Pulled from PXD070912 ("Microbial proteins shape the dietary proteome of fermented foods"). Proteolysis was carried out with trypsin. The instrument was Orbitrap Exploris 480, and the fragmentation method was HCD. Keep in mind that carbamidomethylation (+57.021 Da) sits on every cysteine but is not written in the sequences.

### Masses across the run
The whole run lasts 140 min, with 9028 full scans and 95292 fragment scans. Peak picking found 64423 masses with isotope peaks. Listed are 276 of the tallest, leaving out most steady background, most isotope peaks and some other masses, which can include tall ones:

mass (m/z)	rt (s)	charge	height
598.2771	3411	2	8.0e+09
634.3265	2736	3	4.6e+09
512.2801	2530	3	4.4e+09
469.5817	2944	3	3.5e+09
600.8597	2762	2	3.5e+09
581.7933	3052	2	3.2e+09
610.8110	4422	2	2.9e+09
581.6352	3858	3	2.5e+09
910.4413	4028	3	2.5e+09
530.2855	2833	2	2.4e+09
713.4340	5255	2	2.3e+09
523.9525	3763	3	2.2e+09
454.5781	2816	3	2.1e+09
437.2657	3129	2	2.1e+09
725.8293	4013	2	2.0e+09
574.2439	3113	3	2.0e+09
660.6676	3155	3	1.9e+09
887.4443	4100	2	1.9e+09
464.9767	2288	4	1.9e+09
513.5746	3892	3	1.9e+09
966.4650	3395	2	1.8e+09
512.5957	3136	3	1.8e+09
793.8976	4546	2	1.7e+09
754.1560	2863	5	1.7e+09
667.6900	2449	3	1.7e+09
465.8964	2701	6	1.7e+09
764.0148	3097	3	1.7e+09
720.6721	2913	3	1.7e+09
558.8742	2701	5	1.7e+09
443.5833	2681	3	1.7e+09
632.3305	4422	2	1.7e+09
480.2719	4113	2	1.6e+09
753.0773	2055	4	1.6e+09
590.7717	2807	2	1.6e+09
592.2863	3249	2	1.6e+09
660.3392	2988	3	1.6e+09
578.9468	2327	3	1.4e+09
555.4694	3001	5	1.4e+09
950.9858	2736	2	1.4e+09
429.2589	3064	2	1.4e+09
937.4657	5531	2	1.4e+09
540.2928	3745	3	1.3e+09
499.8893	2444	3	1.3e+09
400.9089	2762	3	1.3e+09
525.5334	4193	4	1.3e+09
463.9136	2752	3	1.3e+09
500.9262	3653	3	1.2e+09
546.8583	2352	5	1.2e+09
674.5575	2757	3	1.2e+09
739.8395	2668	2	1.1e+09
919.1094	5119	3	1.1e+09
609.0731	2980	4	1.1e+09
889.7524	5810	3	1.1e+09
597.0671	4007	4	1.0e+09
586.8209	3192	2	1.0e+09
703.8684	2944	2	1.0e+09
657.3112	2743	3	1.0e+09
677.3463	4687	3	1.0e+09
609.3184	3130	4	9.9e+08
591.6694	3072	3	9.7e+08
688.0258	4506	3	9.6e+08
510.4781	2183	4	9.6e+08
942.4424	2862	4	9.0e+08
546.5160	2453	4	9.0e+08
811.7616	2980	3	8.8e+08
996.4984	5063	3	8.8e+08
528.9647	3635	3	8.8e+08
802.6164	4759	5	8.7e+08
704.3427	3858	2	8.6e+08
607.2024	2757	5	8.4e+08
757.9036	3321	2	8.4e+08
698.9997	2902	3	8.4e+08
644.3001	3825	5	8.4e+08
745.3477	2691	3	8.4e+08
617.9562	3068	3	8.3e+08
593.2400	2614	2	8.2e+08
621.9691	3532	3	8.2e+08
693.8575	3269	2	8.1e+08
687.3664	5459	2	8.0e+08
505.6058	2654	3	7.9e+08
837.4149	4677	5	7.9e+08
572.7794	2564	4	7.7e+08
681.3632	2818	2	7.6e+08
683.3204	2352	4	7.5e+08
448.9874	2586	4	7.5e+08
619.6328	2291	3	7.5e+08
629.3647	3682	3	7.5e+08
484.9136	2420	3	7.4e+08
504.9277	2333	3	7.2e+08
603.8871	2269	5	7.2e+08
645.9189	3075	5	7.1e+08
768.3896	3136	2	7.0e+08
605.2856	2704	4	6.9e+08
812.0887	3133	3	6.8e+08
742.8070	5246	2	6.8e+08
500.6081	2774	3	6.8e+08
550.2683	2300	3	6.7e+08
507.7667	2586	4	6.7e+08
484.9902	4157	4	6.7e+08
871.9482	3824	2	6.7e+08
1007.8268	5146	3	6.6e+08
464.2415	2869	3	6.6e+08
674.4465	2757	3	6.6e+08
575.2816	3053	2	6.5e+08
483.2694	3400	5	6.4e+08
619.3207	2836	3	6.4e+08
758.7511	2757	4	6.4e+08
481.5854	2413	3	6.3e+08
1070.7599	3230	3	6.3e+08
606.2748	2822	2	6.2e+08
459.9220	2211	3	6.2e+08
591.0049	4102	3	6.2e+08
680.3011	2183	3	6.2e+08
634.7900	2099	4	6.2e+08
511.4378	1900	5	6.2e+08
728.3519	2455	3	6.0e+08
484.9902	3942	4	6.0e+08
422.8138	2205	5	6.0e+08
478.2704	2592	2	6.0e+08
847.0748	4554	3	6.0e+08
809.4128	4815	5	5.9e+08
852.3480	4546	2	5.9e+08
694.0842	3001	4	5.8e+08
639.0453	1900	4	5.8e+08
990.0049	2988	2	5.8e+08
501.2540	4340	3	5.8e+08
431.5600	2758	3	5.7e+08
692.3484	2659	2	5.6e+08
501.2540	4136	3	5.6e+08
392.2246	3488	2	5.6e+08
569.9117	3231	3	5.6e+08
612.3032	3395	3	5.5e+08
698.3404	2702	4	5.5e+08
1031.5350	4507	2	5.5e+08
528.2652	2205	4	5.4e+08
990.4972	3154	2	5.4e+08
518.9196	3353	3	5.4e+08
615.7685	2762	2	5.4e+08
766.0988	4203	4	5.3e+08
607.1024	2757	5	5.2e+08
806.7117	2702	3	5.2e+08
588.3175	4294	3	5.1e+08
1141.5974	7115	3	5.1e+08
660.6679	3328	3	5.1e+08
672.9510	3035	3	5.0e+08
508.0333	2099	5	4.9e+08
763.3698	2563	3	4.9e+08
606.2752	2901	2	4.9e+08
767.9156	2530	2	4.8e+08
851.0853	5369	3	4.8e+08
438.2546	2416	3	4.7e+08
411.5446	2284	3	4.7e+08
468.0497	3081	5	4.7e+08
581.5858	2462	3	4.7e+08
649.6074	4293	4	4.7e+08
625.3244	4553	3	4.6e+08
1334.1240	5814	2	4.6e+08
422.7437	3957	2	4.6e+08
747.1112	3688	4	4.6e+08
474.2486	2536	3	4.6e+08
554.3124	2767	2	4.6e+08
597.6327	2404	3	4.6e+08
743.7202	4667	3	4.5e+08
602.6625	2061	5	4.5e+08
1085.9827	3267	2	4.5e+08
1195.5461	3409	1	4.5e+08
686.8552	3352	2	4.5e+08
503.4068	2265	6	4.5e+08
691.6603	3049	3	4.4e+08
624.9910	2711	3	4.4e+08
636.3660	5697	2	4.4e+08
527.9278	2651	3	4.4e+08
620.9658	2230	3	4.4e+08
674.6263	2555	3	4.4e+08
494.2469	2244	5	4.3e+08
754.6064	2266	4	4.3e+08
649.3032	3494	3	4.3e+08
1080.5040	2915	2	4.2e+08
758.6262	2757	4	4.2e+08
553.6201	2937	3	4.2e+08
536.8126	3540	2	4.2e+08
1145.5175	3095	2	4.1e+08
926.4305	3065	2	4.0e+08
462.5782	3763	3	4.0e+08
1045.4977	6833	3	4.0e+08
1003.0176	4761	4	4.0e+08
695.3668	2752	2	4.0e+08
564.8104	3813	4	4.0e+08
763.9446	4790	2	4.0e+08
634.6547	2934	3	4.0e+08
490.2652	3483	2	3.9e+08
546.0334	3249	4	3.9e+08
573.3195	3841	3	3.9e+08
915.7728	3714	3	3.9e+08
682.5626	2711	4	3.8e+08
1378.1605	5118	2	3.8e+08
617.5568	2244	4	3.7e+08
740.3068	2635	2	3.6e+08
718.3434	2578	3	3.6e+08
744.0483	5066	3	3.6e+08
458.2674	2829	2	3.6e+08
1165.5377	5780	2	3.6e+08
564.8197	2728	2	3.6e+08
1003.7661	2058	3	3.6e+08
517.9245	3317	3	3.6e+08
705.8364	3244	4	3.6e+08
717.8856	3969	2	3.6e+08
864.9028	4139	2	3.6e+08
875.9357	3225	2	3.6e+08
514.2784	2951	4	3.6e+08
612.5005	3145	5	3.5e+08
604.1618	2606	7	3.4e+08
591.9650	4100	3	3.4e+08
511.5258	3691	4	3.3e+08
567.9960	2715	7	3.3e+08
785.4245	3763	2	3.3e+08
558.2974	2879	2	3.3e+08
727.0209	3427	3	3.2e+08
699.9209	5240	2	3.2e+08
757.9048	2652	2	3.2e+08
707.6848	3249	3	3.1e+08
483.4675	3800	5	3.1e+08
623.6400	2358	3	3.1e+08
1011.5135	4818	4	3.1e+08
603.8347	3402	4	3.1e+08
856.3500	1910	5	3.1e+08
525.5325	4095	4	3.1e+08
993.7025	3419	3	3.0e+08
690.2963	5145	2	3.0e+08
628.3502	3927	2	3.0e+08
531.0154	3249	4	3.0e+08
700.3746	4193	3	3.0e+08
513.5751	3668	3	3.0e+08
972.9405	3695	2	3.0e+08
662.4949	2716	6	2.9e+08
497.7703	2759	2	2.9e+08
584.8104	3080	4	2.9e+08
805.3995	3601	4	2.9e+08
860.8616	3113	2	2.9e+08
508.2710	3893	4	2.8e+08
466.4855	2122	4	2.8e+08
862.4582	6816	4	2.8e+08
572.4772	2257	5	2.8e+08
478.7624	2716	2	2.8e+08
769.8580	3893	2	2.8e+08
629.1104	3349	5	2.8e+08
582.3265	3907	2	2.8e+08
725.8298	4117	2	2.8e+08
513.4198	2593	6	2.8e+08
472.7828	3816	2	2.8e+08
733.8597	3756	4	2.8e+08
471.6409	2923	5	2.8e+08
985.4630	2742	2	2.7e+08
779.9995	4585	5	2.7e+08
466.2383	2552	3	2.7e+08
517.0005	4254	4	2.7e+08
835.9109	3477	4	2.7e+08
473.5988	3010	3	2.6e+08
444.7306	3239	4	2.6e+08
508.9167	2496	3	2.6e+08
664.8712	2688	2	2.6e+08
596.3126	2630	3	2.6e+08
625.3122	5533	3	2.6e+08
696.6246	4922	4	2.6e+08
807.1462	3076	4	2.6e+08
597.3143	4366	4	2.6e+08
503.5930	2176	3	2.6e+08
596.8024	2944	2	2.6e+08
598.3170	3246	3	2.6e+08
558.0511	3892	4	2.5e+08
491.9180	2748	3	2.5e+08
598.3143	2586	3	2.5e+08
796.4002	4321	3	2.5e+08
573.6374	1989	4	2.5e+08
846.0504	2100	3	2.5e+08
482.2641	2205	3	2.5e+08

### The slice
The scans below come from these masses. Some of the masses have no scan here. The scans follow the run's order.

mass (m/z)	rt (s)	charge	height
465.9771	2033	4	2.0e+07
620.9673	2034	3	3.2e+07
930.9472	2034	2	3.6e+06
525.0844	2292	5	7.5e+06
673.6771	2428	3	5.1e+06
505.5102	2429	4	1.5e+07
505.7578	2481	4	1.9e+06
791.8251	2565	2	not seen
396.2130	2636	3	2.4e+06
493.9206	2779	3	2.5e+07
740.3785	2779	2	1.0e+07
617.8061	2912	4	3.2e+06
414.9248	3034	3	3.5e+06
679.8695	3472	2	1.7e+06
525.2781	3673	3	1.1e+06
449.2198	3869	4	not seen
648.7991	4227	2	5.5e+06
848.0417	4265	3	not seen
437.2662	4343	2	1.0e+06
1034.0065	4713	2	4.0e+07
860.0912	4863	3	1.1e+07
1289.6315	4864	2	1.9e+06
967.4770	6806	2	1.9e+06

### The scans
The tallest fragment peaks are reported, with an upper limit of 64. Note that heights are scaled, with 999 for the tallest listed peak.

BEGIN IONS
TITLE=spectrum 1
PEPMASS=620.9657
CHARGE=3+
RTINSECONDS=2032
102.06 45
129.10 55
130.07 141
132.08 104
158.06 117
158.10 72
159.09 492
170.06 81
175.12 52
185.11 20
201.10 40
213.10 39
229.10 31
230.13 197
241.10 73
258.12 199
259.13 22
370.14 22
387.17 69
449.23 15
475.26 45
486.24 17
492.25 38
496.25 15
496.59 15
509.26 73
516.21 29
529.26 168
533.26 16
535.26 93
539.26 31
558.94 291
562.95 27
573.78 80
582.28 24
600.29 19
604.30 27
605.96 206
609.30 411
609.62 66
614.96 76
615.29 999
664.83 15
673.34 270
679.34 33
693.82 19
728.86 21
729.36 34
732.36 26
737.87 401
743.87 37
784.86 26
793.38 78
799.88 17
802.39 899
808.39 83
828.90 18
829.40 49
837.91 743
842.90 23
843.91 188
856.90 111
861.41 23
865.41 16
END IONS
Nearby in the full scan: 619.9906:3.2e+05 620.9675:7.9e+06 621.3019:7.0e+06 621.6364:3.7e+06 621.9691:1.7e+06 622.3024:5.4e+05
Possible peptides:
* WAEEKAEREQEQATR	very strong, 99%
Identified fragments: 175.12: y1 +R, 475.26: y4 +QAT, 604.30: y5 +E, 732.36: y6 +Q, 861.41: y7 +E, 509.26: y8++ +R, 573.78: y9++ +E, 609.30: y10++ +A, 673.34: y11++ +K, 737.87: y12++ +E, 492.25: y12+++, 802.39: y13++ +E, 535.26: y13+++, 837.91: y14++ +A, 558.94: y14+++, 258.12: b2 +WA, 387.17: b3 +E, 516.21: b4 +E, 693.82: b11++, 600.29: y10-H2O++, 664.83: y11-NH3++, 728.86: y12-H2O++, 729.36: y12-NH3++, 793.38: y13-H2O++, 828.90: y14-H2O++, 230.13: a2, 614.96: precursor-H2O+++, 615.29: precursor-NH3+++, 102.06: E immonium, 159.09: W immonium

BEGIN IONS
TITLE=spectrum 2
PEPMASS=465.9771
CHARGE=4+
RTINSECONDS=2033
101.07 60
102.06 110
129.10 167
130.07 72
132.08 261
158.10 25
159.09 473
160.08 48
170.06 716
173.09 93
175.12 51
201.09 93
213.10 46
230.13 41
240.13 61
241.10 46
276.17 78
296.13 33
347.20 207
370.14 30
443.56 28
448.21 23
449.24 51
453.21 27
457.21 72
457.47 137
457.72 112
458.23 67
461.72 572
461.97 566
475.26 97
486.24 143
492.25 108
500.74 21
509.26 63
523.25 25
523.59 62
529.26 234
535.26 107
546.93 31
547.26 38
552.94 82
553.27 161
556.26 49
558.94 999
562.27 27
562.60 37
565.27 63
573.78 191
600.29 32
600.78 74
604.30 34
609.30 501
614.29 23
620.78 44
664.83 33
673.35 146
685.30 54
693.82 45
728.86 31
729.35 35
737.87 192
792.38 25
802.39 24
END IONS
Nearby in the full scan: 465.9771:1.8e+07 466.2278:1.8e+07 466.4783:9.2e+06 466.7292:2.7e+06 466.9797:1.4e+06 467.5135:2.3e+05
Same neutral mass as scan 1, at another charge and at about the same time. The peaks in common include that scan's y9++, y10++, y11++, y12++, y12+++, y13++, y13+++ and y14+++.
Possible peptides:
* WAEEKAEREQEQATR	very strong, 99%
Identified fragments: 175.12: y1 +R, 276.17: y2 +T, 347.20: y3 +A, 475.26: y4 +Q, 604.30: y5 +E, 509.26: y8++ +REQ, 573.78: y9++ +E, 609.30: y10++ +A, 673.35: y11++ +K, 449.24: y11+++, 737.87: y12++ +E, 492.25: y12+++, 802.39: y13++ +E, 535.26: y13+++, 558.94: y14+++ +A, 500.74: b8++, 565.27: b9++ +E, 693.82: b11++ +QE, 600.29: y10-H2O++, 600.78: y10-NH3++, 664.83: y11-NH3++, 728.86: y12-H2O++, 729.35: y12-NH3++, 556.26: b9-H2O++, 620.78: b10-NH3++, 685.30: b11-NH3++, 230.13: a2, 461.72: precursor-NH3++++, 173.09: int AT, 201.09: int AE, 101.07: Q immonium, 102.06: E immonium, 159.09: W immonium, 461.97: precursor-NH3++++ isotope

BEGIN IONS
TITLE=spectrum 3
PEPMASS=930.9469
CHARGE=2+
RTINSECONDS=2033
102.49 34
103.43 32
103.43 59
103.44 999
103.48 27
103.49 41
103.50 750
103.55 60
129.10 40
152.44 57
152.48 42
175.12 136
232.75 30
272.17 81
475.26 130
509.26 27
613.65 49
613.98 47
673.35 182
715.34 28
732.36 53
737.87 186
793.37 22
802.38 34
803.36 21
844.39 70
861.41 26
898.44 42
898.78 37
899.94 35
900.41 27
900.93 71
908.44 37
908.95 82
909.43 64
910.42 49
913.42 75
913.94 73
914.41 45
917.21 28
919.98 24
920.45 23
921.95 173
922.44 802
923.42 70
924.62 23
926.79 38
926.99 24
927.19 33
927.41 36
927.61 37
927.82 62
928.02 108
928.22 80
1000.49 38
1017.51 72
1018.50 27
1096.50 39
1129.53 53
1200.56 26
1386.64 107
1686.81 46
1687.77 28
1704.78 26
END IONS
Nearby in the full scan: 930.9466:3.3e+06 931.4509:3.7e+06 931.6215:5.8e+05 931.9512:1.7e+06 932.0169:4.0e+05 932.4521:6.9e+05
Same neutral mass as scan 2, at another charge and at about the same time. The peaks in common include scan 2's y1, y4, y8++, y11++, y12++ and y13++.
Possible peptides:
* WAEEKAEREQEQATR	very strong, 99%
Identified fragments: 175.12: y1 +R, 475.26: y4 +QAT, 732.36: y6 +QE, 861.41: y7 +E, 1017.51: y8 +R, 509.26: y8++, 673.35: y11++ +KAE, 737.87: y12++ +E, 802.38: y13++ +E, 715.34: b6, 844.39: b7 +E, 1000.49: b8 +R, 1129.53: b9 +E, 1386.64: b11 +QE, 793.37: b13++ +QA, 1200.56: y10-NH3, 921.95: precursor-H2O++, 922.44: precursor-NH3++

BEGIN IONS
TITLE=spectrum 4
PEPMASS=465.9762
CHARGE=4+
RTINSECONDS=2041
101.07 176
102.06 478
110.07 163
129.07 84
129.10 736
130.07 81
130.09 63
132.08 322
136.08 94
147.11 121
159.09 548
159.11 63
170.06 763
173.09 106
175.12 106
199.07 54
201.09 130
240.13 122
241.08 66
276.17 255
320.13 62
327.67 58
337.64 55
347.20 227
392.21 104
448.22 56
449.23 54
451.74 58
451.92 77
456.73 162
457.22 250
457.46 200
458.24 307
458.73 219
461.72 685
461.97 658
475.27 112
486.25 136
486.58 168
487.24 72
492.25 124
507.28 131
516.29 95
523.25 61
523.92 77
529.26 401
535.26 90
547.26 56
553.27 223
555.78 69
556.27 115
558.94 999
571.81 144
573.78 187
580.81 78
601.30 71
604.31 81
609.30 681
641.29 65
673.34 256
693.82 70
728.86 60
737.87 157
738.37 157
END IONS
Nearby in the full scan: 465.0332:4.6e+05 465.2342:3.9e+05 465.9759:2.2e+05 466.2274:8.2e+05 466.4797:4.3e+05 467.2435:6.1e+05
Same neutral mass as scan 1, in a different charge state and at about the same time. The peaks in common include that scan's y5, y9++, y10++, y11++, y12++, y12+++, y13+++ and y14+++.
Possible peptides:
* WAEEKAEREQEQATR	very strong, 99%
Identified fragments: 175.12: y1 +R, 276.17: y2 +T, 347.20: y3 +A, 475.27: y4 +Q, 604.31: y5 +E, 573.78: y9++, 609.30: y10++ +A, 673.34: y11++ +K, 449.23: y11+++, 737.87: y12++ +E, 492.25: y12+++, 535.26: y13+++ +E, 558.94: y14+++ +A, 693.82: b11++, 529.26: b13+++ +QA, 458.24: y4-NH3, 728.86: y12-H2O++, 556.27: b9-H2O++, 461.72: precursor-NH3++++, 173.09: int AT, 201.09: int AE, 101.07: Q immonium, 102.06: E immonium, 159.09: W immonium, 461.97: precursor-NH3++++ isotope, 738.37: y12++ isotope

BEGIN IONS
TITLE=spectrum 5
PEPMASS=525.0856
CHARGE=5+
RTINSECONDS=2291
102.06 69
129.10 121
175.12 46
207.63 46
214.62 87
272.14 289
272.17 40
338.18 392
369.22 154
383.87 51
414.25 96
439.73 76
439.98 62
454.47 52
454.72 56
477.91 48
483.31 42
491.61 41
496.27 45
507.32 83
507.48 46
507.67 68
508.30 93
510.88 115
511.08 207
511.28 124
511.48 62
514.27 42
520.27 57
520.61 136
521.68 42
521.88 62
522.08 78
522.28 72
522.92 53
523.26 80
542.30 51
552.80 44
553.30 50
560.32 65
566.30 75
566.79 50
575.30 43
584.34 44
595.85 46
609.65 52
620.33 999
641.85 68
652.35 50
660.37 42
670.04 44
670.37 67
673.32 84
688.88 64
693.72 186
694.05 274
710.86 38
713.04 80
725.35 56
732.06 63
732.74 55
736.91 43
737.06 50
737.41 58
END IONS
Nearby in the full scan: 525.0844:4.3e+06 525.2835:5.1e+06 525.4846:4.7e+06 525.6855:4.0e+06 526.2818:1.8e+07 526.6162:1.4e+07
Possible peptides:
* RRDDAPRPGQPGQAPRPAGVGAPARA	strong, 90%
Identified fragments: 414.25: y4, 207.63: y4++, 542.30: y6 +GA, 560.32: y12++, 595.85: y13++ +A, 736.91: y16++ +PGQ, 491.61: y16+++, 553.30: y18+++ +GQ, 670.04: y21+++ +PRP, 693.72: y22+++ +A, 732.06: y23+++ +D, 214.62: b3++ +RRD, 272.14: b4++ +D, 511.28: b9++, 575.30: b10++ +Q, 383.87: b10+++, 652.35: b12++ +PG, 477.91: b13+++ +Q, 713.04: b21+++, 566.30: b10-H2O++, 566.79: b10-NH3++, 521.68: precursor-NH3^5, 521.88: precursor-NH3^5 isotope, 522.08: precursor-NH3^5 2nd isotope, 522.28: precursor-NH3^5 3rd isotope, 670.37: y21+++ isotope, 694.05: y22+++ isotope, 737.41: y16++ isotope

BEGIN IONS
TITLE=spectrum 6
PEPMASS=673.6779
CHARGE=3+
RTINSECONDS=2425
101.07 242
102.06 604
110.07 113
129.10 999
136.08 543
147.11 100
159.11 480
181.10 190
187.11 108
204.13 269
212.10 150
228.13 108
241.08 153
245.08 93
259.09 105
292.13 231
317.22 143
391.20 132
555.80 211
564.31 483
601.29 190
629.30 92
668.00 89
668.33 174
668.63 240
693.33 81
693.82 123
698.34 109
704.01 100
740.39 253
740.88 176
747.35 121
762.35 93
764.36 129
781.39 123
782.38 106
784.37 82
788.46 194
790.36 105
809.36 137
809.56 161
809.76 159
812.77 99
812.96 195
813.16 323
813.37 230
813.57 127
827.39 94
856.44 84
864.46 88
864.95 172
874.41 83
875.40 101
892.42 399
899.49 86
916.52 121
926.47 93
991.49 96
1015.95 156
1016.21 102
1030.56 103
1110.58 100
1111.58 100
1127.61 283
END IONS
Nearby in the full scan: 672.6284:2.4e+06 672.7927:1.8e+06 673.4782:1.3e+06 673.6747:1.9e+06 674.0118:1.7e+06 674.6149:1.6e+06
Possible peptides:
* YQTKGDAQPNQDDLKIGK	very strong, 99%
Identified fragments: 147.11: y1 +K, 204.13: y2 +G, 317.22: y3 +I, 159.11: y3++, 788.46: y7, 916.52: y8 +Q, 1030.56: y9 +N, 1127.61: y10 +P, 564.31: y10++, 864.46: y16++, 292.13: b2 +YQ, 693.33: b6, 764.36: b7 +A, 892.42: b8 +Q, 129.10: y1-H2O, 187.11: y2-NH3, 899.49: y8-NH3, 1110.58: y10-NH3, 555.80: y10-NH3++, 740.88: y14-H2O++, 874.41: b8-H2O, 875.40: b8-NH3, 668.00: precursor-NH3+++, 101.07: Q immonium, 136.08: Y immonium, 1111.58: y10-NH3 isotope

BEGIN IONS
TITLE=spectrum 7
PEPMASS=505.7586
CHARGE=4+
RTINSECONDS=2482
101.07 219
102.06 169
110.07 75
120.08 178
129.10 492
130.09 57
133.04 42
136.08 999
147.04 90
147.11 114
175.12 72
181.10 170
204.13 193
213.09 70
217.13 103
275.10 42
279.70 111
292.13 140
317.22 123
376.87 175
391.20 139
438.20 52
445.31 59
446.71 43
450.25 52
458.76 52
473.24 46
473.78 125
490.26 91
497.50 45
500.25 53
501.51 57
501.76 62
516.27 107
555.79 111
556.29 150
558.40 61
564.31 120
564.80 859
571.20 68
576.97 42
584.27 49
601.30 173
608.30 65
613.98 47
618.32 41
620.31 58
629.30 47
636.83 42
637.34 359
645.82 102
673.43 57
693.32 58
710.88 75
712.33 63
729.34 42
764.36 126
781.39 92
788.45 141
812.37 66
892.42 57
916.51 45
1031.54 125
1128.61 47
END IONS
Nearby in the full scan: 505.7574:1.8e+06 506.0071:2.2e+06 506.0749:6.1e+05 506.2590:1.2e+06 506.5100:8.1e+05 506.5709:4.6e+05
Against scan 6, this peptide measures about 0.99 Da heavier. Recurring here: scan 6's b6, b7, b8, y1, y2, y3, y7 and y8. Shifted by that mass, divided by the ion's charge: that scan's y9 to 1031.54, y10++ to 564.80.
Possible peptides:
* YQTKGDAQPN(deam)QDDLKIGK	very strong, 98%
Identified fragments: 147.11: y1 +K, 204.13: y2 +G, 317.22: y3 +I, 445.31: y4 +K, 558.40: y5 +L, 279.70: y5++, 673.43: y6 +D, 788.45: y7 +D, 916.51: y8 +Q, 458.76: y8++, 1031.54: y9 +N(deam), 516.27: y9++, 564.80: y10++ +P, 376.87: y10+++, 576.97: y16+++, 292.13: b2 +YQ, 693.32: b6, 764.36: b7 +A, 892.42: b8 +Q, 446.71: b8++, 129.10: y1-H2O, 130.09: y1-NH3, 450.25: y8-NH3++, 555.79: y10-H2O++, 556.29: y10-NH3++, 620.31: y11-NH3++, 275.10: b2-NH3, 438.20: b8-NH3++, 213.09: int PN(deam), 571.20: int PN(deam)QDD, 101.07: Q immonium, 136.08: Y immonium

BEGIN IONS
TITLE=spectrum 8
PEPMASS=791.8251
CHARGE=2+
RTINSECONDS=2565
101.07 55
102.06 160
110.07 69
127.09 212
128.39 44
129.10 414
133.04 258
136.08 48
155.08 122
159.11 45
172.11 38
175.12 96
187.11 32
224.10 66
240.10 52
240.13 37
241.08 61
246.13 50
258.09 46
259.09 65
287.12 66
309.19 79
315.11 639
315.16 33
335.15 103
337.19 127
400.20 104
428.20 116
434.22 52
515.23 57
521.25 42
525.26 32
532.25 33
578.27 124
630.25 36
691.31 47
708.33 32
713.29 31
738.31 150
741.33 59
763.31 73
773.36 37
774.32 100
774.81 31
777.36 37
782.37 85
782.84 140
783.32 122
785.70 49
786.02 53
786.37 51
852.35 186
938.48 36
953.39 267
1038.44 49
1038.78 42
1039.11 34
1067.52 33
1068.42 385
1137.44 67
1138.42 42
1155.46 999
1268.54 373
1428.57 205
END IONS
Possible peptides:
* GPCLSDTNCGSVCR	very strong, 99%
Identified fragments: 175.12: y1 +R, 335.15: y2 +C, 434.22: y3 +V, 521.25: y4 +S, 578.27: y5 +G, 738.31: y6 +C, 852.35: y7 +N, 953.39: y8 +T, 1068.42: y9 +D, 1155.46: y10 +S, 1268.54: y11 +L, 1428.57: y12 +C, 763.31: y13++ +P, 155.08: b2 +GP, 315.11: b3 +C, 428.20: b4 +L, 515.23: b5 +S, 1137.44: y10-H2O, 1138.42: y10-NH3, 713.29: b7-H2O, 127.09: a2, 287.12: a3, 400.20: a4, 159.11: int SV-CO, 187.11: int SV, 258.09: int PC, 133.04: C(cam) immonium

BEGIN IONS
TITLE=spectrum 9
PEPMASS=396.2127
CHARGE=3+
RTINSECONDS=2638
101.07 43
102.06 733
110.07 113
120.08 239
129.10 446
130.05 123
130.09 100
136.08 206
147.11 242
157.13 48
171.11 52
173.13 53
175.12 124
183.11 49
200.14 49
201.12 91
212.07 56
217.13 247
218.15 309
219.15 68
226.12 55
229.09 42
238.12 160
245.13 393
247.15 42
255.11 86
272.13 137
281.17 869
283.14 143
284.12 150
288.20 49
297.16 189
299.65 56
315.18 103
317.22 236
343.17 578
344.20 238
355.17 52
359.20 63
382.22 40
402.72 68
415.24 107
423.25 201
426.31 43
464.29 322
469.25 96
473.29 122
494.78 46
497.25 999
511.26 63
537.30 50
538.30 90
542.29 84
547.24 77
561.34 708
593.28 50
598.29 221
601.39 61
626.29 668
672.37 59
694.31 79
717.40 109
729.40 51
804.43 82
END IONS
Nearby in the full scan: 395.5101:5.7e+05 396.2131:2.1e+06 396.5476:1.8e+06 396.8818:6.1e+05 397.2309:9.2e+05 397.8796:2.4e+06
Possible peptides:
* DRAPGEPFVAK	very strong, 99%
Identified fragments: 147.11: y1 +K, 218.15: y2 +A, 317.22: y3 +V, 464.29: y4 +F, 561.34: y5 +P, 281.17: y5++, 272.13: b2 +DR, 343.17: b3 +A, 497.25: b5 +PG, 626.29: b6 +E, 129.10: y1-H2O, 130.09: y1-NH3, 200.14: y2-H2O, 201.12: y2-NH3, 672.37: y6-H2O, 729.40: y7-H2O, 255.11: b2-NH3, 315.18: a3, 469.25: a5, 598.29: a6, 171.11: int VA, 217.13: int PF-CO, 219.15: int FV-CO, 226.12: int APG, 245.13: int PF, 247.15: int FV, 284.12: int PGE, 344.20: int PFV, 382.22: int RAPG, 415.24: int PFVA, 102.06: E immonium, 120.08: F immonium

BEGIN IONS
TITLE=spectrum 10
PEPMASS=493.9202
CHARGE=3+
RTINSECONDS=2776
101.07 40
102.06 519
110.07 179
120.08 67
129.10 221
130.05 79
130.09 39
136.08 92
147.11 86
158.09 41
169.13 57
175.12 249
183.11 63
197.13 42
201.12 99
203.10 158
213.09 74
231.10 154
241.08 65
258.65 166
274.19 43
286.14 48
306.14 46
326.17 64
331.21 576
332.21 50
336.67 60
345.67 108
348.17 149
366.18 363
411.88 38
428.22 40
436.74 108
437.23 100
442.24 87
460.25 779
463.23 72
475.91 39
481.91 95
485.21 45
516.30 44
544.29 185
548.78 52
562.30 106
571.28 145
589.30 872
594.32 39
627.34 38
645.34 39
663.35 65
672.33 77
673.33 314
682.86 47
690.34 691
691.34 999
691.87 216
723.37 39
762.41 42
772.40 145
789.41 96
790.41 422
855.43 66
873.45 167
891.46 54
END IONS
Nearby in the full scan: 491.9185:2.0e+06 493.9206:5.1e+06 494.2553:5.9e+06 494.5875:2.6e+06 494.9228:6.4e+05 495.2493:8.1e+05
Possible peptides:
* EVHPVEVTEEGVR	very strong, 99%
Identified fragments: 175.12: y1 +R, 274.19: y2 +V, 331.21: y3 +G, 460.25: y4 +E, 589.30: y5 +E, 690.34: y6 +T, 345.67: y6++, 789.41: y7 +V, 366.18: b3 +EVH, 463.23: b4 +P, 562.30: b5 +V, 691.34: b6 +E, 790.41: b7 +V, 891.46: b8 +T, 158.09: y1-NH3, 442.24: y4-H2O, 571.28: y5-H2O, 286.14: y5-H2O++, 672.33: y6-H2O, 336.67: y6-H2O++, 548.78: y10-H2O++, 348.17: b3-H2O, 544.29: b5-H2O, 673.33: b6-H2O, 772.40: b7-H2O, 873.45: b8-H2O, 437.23: b8-H2O++, 102.06: a1, 201.12: a2, 663.35: a6, 762.41: a7, 169.13: int PV-CO, 197.13: int PV, 203.10: int TE-CO, 213.09: int TE-H2O, 231.10: int TE, 326.17: int PVE, 110.07: H immonium

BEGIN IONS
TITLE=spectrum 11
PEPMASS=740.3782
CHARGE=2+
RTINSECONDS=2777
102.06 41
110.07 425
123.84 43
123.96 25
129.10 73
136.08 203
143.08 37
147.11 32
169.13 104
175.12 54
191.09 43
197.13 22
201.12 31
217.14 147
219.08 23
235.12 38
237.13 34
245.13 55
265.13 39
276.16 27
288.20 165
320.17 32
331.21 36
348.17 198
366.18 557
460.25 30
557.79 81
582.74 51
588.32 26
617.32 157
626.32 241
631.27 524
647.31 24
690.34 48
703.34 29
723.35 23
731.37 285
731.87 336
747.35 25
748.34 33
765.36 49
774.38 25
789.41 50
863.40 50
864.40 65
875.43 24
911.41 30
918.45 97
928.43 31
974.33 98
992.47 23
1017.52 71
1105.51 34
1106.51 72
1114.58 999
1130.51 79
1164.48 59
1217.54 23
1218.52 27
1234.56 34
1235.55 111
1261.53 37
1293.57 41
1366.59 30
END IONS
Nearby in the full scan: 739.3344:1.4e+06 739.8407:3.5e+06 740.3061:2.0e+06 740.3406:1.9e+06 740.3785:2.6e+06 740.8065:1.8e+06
Same neutral mass as scan 10, at another charge and at about the same time. Recurring here: that scan's b3, y1, y3, y4, y6 and y7.
Possible peptides:
* EVHPVEVTEEGVR	very strong, 99%
Identified fragments: 175.12: y1 +R, 331.21: y3 +GV, 460.25: y4 +E, 690.34: y6 +TE, 789.41: y7 +V, 918.45: y8 +E, 1017.52: y9 +V, 1114.58: y10 +P, 557.79: y10++, 626.32: y11++ +H, 366.18: b3 +EVH, 617.32: y11-H2O++, 348.17: b3-H2O, 102.06: a1, 201.12: a2, 731.37: precursor-H2O++, 169.13: int PV-CO, 197.13: int PV, 235.12: int HP, 237.13: int VH, 110.07: H immonium, 731.87: precursor-H2O++ isotope

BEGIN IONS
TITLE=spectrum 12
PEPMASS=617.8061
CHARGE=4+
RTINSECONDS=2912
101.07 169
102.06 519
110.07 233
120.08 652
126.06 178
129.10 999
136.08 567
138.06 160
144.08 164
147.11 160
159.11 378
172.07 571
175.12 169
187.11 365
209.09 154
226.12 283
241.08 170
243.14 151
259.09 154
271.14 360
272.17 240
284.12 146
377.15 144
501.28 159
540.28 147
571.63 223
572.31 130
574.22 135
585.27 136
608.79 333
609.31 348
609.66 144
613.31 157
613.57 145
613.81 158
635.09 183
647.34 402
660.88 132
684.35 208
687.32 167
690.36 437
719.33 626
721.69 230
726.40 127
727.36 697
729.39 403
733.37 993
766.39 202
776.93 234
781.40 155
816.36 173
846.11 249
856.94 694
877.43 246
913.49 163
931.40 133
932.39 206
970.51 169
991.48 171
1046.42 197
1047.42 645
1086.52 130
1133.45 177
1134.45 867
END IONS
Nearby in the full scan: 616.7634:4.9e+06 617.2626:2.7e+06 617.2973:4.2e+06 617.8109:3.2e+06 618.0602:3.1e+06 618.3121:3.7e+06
Possible peptides:
* NGVEENICTMKLHENIARPSR	strong, 90%
Identified fragments: 175.12: y1 +R, 660.88: y11++, 726.40: y12++ +M, 776.93: y13++ +T, 856.94: y14++ +C, 571.63: y14+++, 913.49: y15++ +I, 970.51: y16++ +N, 647.34: y16+++, 690.36: y17+++ +E, 733.37: y18+++ +E, 766.39: y19+++ +V, 172.07: b2 +NG, 271.14: b3 +V, 144.08: a2, 243.14: a3, 613.31: precursor-H2O++++, 102.06: E immonium, 110.07: H immonium

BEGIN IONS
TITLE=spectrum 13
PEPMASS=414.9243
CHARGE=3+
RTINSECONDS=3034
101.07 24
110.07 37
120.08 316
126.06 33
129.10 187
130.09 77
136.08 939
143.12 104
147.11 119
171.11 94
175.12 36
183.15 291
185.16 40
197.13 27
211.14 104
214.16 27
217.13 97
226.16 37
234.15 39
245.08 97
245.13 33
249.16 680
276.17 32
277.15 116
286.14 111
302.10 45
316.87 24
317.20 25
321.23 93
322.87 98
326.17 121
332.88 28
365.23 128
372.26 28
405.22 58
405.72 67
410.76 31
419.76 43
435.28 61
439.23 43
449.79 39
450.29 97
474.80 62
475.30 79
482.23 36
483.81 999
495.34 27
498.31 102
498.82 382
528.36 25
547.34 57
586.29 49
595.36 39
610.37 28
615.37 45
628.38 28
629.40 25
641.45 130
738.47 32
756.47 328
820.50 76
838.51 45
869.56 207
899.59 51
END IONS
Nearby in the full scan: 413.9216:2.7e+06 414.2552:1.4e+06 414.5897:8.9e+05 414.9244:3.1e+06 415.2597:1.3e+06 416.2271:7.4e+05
Possible peptides:
* YLPLDLRPKK	very strong, 99%
Identified fragments: 147.11: y1 +K, 372.26: y3 +PK, 528.36: y4 +R, 641.45: y5 +L, 321.23: y5++, 756.47: y6 +D, 869.56: y7 +L, 435.28: y7++, 483.81: y8++ +P, 322.87: y8+++, 277.15: b2 +YL, 129.10: y1-H2O, 130.09: y1-NH3, 738.47: y6-H2O, 474.80: y8-H2O++, 249.16: a2, 183.15: int LP-CO, 211.14: int LP, 226.16: int PK, 326.17: int PLD, 495.34: int LRPK, 595.36: int PLDLR, 136.08: Y immonium

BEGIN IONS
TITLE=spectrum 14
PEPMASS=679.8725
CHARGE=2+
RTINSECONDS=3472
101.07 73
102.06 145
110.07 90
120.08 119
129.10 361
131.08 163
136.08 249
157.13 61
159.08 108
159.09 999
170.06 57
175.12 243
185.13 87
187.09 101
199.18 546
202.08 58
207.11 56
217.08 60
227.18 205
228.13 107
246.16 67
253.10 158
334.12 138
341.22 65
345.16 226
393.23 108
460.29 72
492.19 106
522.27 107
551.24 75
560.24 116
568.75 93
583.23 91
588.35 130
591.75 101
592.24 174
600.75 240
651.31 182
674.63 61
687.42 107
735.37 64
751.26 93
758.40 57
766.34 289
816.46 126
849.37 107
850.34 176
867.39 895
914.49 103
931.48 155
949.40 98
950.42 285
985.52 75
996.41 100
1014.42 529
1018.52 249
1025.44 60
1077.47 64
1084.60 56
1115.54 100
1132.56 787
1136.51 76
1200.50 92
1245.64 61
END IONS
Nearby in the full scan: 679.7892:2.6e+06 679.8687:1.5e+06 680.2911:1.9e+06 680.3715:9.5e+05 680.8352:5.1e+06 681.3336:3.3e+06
Possible peptides:
* IINSDEVQSVVR	very strong, 99%
Identified fragments: 175.12: y1 +R, 460.29: y4 +SVV, 588.35: y5 +Q, 687.42: y6 +V, 816.46: y7 +E, 931.48: y8 +D, 1018.52: y9 +S, 1132.56: y10 +N, 1245.64: y11 +I, 227.18: b2 +II, 341.22: b3 +N, 1115.54: y10-NH3, 199.18: a2, 101.07: Q immonium, 102.06: E immonium

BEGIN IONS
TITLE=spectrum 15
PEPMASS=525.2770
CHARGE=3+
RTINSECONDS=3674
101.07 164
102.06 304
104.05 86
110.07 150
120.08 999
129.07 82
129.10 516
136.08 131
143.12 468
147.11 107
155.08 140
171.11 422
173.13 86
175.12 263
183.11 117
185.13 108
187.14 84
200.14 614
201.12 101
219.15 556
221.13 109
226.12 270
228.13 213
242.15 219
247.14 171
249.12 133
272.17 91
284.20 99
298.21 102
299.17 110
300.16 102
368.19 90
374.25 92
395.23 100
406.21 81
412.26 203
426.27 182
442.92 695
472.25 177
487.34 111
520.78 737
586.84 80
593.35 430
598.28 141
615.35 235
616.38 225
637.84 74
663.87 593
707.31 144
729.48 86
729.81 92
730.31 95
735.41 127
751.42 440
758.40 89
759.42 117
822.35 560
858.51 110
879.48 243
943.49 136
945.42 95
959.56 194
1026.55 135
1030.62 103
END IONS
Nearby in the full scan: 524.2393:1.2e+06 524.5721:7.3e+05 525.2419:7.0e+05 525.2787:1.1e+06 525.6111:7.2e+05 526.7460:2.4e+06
Possible peptides:
* VAEFTFQGTPAHLR	very strong, 99%
Identified fragments: 175.12: y1 +R, 593.35: y5, 751.42: y7 +GT, 879.48: y8 +Q, 1026.55: y9 +F, 637.84: y11++ +FT, 171.11: b2 +VA, 300.16: b3 +E, 143.12: a2, 101.07: Q immonium, 102.06: E immonium, 110.07: H immonium, 120.08: F immonium
Probably co-isolated: FVPGAAATEIELAKR, charge 3, m/z 524.97; its peaks: 247.14: b2, 374.25: y3, 472.25: b5, 487.34: y4, 616.38: y5, 858.51: y7, 959.56: y8

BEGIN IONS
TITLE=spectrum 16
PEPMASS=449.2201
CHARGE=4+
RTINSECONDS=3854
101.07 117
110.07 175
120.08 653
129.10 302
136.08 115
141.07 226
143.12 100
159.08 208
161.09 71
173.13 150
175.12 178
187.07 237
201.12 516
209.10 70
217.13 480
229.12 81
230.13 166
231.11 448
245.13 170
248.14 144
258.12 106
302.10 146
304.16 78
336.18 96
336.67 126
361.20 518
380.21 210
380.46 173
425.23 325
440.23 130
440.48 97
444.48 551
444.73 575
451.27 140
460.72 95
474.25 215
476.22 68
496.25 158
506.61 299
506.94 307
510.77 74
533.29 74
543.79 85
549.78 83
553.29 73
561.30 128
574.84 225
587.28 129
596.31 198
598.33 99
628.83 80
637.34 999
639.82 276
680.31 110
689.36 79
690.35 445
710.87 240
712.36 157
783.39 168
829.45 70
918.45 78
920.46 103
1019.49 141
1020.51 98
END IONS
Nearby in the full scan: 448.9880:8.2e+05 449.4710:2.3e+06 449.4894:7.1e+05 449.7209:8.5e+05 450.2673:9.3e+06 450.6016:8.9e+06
Possible peptides:
* ADDITSSLAHAHVDWR	very strong, 99%
Identified fragments: 175.12: y1 +R, 361.20: y2 +W, 476.22: y3 +D, 712.36: y5 +HV, 783.39: y6 +A, 920.46: y7 +H, 496.25: y8++ +A, 596.31: y10++ +SL, 639.82: y11++ +S, 690.35: y12++ +T, 187.07: b2 +AD, 302.10: b3 +D, 543.79: y9-H2O++, 159.08: a2, 110.07: H immonium

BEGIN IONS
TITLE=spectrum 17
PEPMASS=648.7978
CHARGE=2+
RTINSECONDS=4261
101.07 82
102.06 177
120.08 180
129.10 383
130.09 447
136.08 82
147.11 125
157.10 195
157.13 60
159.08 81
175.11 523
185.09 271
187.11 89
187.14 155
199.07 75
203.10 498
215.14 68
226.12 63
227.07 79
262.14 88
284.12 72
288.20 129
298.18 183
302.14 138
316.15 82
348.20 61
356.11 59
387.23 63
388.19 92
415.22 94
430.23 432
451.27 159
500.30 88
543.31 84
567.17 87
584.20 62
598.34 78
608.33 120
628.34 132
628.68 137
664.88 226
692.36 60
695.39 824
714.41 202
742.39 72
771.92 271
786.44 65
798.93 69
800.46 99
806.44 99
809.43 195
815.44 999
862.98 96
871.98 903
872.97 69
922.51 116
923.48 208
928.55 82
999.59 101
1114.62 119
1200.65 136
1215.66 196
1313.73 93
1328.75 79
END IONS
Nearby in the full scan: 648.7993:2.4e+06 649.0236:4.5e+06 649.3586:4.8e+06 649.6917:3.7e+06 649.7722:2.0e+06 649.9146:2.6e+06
Possible peptides:
* EDENNPFYLR	very strong, 99%
Identified fragments: 288.20: y2 +LR, 451.27: y3 +Y, 598.34: y4 +F, 695.39: y5 +P, 348.20: y5++, 809.43: y6 +N, 923.48: y7 +N, 227.07: b2-H2O, 356.11: b3-H2O, 584.20: b5-H2O, 102.06: a1, 120.08: F immonium, 136.08: Y immonium
Probably co-isolated: TTLSDVLTDAKEKLPADK, charge 3, m/z 649.02; its peaks: 147.11: y1, 203.10: b2, 262.14: y2, 430.23: y4, 543.31: y5, 800.46: y7, 928.55: y8, 999.59: y9, 1114.62: y10, 1215.66: y11, 1328.75: y12

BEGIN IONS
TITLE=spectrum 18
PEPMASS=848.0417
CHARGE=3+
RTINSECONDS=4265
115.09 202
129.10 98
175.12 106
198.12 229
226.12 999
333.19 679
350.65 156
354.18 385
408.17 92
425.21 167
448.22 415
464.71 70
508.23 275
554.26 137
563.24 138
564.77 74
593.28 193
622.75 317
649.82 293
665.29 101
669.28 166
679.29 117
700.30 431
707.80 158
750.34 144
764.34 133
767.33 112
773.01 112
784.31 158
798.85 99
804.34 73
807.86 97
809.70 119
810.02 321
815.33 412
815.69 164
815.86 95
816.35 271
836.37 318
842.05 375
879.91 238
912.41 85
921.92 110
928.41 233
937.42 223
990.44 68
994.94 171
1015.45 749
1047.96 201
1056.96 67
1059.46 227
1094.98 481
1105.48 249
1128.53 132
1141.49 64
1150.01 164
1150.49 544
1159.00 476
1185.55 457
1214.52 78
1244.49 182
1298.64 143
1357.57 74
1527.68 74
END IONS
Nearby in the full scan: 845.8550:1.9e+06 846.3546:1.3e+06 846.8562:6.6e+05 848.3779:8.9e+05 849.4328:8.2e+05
Possible peptides:
* PQQAEDDKCGDIGISIDHDDGTR	very strong, 99%
Identified fragments: 175.12: y1 +R, 333.19: y3 +GT, 448.22: y4 +D, 563.24: y5 +D, 700.30: y6 +H, 350.65: y6++, 815.33: y7 +D, 408.17: y7++, 928.41: y8 +I, 464.71: y8++, 1015.45: y9 +S, 508.23: y9++, 1128.53: y10 +I, 564.77: y10++, 1185.55: y11 +G, 593.28: y11++, 1298.64: y12 +I, 649.82: y12++, 815.86: y15++ +CGD, 879.91: y16++ +K, 937.42: y17++ +D, 994.94: y18++ +D, 1059.46: y19++ +E, 1094.98: y20++ +A, 1159.00: y21++ +Q, 773.01: y21+++, 815.69: y22+++ +Q, 226.12: b2 +PQ, 354.18: b3 +Q, 425.21: b4 +A, 554.26: b5 +E, 669.28: b6 +D, 784.31: b7 +D, 912.41: b8 +K, 1244.49: b11 +CGD, 622.75: b11++, 1357.57: b12 +I, 679.29: b12++, 707.80: b13++ +G, 1527.68: b14 +I, 764.34: b14++, 807.86: b15++ +S, 921.92: b17++ +ID, 990.44: b18++ +H, 1047.96: b19++ +D, 1105.48: b20++ +D, 1150.49: y21-NH3++, 1214.52: y22-NH3++, 798.85: b15-H2O++, 198.12: a2, 842.05: precursor-H2O+++

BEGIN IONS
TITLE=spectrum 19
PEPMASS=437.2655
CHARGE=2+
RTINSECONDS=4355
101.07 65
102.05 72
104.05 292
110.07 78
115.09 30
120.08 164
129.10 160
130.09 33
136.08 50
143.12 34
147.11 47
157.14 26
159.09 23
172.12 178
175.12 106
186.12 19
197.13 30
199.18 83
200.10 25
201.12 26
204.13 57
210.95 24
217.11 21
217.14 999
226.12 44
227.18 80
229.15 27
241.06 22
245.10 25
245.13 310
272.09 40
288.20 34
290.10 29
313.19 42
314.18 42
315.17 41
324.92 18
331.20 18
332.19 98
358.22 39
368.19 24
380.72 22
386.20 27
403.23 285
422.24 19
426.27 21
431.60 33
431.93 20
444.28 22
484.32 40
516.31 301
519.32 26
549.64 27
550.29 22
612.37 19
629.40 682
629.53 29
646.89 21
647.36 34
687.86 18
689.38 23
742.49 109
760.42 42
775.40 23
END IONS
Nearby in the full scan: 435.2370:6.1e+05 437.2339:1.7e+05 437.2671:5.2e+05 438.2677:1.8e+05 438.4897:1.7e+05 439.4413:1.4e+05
Possible peptides:
* MIIIAQGK	very strong, 99%
Identified fragments: 147.11: y1 +K, 204.13: y2 +G, 332.19: y3 +Q, 403.23: y4 +A, 516.31: y5 +I, 629.40: y6 +I, 742.49: y7 +I, 245.13: b2 +MI, 358.22: b3 +I, 129.10: y1-H2O, 130.09: y1-NH3, 186.12: y2-H2O, 314.18: y3-H2O, 315.17: y3-NH3, 386.20: y4-NH3, 612.37: y6-NH3, 217.14: a2, 199.18: int II-CO, 200.10: int AQ, 227.18: int II, 313.19: int IAQ, 426.27: int IIAQ, 101.07: Q immonium, 104.05: M immonium

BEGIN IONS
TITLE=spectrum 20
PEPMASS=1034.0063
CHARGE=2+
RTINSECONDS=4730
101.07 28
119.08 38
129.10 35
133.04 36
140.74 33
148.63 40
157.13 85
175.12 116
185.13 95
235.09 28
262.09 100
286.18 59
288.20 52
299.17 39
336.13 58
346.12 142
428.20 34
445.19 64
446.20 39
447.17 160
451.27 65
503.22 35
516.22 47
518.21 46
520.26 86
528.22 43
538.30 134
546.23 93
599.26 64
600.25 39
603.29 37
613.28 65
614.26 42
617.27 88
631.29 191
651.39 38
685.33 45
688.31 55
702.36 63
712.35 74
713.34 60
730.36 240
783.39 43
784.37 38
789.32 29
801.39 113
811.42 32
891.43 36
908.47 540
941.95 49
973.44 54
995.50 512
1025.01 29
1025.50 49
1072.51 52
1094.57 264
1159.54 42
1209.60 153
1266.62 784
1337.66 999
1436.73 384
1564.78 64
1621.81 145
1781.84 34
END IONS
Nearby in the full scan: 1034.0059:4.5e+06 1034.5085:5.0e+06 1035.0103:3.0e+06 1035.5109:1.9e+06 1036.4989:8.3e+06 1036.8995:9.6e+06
Possible peptides: unassigned

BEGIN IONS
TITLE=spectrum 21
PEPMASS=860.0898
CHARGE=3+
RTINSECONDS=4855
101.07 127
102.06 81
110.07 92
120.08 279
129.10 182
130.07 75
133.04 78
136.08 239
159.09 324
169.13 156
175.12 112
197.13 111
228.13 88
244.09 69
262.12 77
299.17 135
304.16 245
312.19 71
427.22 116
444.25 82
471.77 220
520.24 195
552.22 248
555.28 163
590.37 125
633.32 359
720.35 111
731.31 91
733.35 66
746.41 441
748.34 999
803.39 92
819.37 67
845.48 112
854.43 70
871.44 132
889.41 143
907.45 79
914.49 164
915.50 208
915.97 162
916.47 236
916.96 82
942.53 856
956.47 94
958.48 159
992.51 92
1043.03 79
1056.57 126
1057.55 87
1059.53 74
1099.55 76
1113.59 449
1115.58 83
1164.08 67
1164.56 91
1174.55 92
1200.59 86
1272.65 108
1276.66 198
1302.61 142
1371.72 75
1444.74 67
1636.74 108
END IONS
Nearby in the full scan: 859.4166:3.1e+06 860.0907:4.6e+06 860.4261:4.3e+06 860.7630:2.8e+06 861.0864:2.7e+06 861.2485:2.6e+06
Possible peptides:
* DQHGNPVPLTDQYGNPVILTDER	very strong, 99%
Identified fragments: 175.12: y1 +R, 304.16: y2 +E, 520.24: y4 +TD, 633.32: y5 +L, 746.41: y6 +I, 845.48: y7 +V, 942.53: y8 +P, 471.77: y8++, 1056.57: y9 +N, 1113.59: y10 +G, 1276.66: y11 +Y, 915.97: y16++, 1099.55: y20++, 244.09: b2 +DQ, 552.22: b5 +HGN, 748.34: b7 +PV, 958.48: b9 +PL, 1059.53: b10 +T, 1174.55: b11 +D, 1302.61: b12 +Q, 733.35: b13++ +Y, 1636.74: b15 +GN, 907.45: y16-NH3++, 731.31: b7-NH3, 720.35: a7, 169.13: int PV-CO, 197.13: int PV, 312.19: int PLT, 427.22: int PLTD, 555.28: int PLTDQ, 101.07: Q immonium, 102.06: E immonium, 110.07: H immonium, 136.08: Y immonium, 916.47: y16++ isotope

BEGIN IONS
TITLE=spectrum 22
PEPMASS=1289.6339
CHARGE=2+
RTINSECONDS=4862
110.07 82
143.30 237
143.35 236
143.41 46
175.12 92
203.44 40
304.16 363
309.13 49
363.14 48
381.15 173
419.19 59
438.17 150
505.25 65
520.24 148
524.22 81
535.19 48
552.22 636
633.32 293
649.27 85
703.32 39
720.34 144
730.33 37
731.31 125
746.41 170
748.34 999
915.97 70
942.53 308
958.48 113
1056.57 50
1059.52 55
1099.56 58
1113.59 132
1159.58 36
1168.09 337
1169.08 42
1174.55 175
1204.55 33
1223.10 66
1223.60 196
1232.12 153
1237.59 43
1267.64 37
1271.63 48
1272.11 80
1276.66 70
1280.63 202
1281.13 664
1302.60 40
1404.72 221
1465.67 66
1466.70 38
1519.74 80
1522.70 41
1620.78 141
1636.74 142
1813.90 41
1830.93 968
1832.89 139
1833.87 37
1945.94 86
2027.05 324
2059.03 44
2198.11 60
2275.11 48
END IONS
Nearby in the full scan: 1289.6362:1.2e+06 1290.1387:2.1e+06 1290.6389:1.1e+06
The same neutral mass as scan 21, at another charge and at about the same time. Recurring here: that scan's y5, y6, y8, y9, y10, y11, y16++ and y20++.
Possible peptides:
* DQHGNPVPLTDQYGNPVILTDER	very strong, 99%
Identified fragments: 175.12: y1 +R, 304.16: y2 +E, 419.19: y3 +D, 520.24: y4 +T, 633.32: y5 +L, 746.41: y6 +I, 942.53: y8 +PV, 1056.57: y9 +N, 1113.59: y10 +G, 1276.66: y11 +Y, 1404.72: y12 +Q, 1519.74: y13 +D, 1620.78: y14 +T, 1830.93: y16 +PL, 915.97: y16++, 2027.05: y18 +PV, 2198.11: y20 +GN, 1099.56: y20++, 1168.09: y21++ +H, 1232.12: y22++ +Q, 381.15: b3 +DQH, 438.17: b4 +G, 552.22: b5 +N, 649.27: b6 +P, 748.34: b7 +V, 958.48: b9 +PL, 1059.52: b10 +T, 1174.55: b11 +D, 1302.60: b12 +Q, 1465.67: b13 +Y, 1522.70: b14 +G, 1636.74: b15 +N, 1945.94: b18 +PVI, 2059.03: b19 +L, 2275.11: b21 +TD, 1813.90: y16-NH3, 1159.58: y21-NH3++, 1223.60: y22-NH3++, 363.14: b3-H2O, 535.19: b5-NH3, 730.33: b7-H2O, 731.31: b7-NH3, 524.22: a5, 720.34: a7, 1280.63: precursor-H2O++, 1281.13: precursor-NH3++, 309.13: int HGN, 110.07: H immonium

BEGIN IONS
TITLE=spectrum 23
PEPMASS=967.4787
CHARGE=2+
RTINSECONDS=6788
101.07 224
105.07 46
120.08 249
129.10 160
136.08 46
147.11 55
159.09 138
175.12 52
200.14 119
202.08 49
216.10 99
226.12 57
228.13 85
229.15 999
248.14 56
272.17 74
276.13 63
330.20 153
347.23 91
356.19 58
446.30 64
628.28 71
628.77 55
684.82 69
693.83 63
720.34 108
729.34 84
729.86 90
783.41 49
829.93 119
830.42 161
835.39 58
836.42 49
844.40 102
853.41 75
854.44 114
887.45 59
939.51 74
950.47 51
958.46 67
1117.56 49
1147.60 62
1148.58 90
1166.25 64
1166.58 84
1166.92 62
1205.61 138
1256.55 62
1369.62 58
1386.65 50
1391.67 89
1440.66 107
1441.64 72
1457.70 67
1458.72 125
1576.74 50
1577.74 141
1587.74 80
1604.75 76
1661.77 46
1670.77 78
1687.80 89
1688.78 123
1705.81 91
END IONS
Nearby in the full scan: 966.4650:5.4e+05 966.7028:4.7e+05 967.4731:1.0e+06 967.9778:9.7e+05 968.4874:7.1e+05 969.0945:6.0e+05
Possible peptides: no reliable match

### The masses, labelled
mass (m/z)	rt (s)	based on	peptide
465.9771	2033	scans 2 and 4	WAEEKAEREQEQATR
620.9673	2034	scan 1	WAEEKAEREQEQATR
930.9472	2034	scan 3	WAEEKAEREQEQATR
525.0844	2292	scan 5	RRDDAPRPGQPGQAPRPAGVGAPARA
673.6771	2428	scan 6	YQTKGDAQPNQDDLKIGK
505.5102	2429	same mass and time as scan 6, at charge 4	YQTKGDAQPNQDDLKIGK
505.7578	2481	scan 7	YQTKGDAQPN(deam)QDDLKIGK
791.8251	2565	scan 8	GPCLSDTNCGSVCR
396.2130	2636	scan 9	DRAPGEPFVAK
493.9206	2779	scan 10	EVHPVEVTEEGVR
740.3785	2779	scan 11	EVHPVEVTEEGVR
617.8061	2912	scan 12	NGVEENICTMKLHENIARPSR
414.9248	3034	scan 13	YLPLDLRPKK
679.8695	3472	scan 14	IINSDEVQSVVR
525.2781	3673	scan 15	VAEFTFQGTPAHLR
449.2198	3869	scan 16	ADDITSSLAHAHVDWR
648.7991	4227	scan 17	EDENNPFYLR
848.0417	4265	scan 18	PQQAEDDKCGDIGISIDHDDGTR
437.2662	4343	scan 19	MIIIAQGK
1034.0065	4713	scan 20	unknown
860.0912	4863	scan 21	DQHGNPVPLTDQYGNPVILTDER
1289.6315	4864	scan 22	DQHGNPVPLTDQYGNPVILTDER
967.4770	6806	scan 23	unknown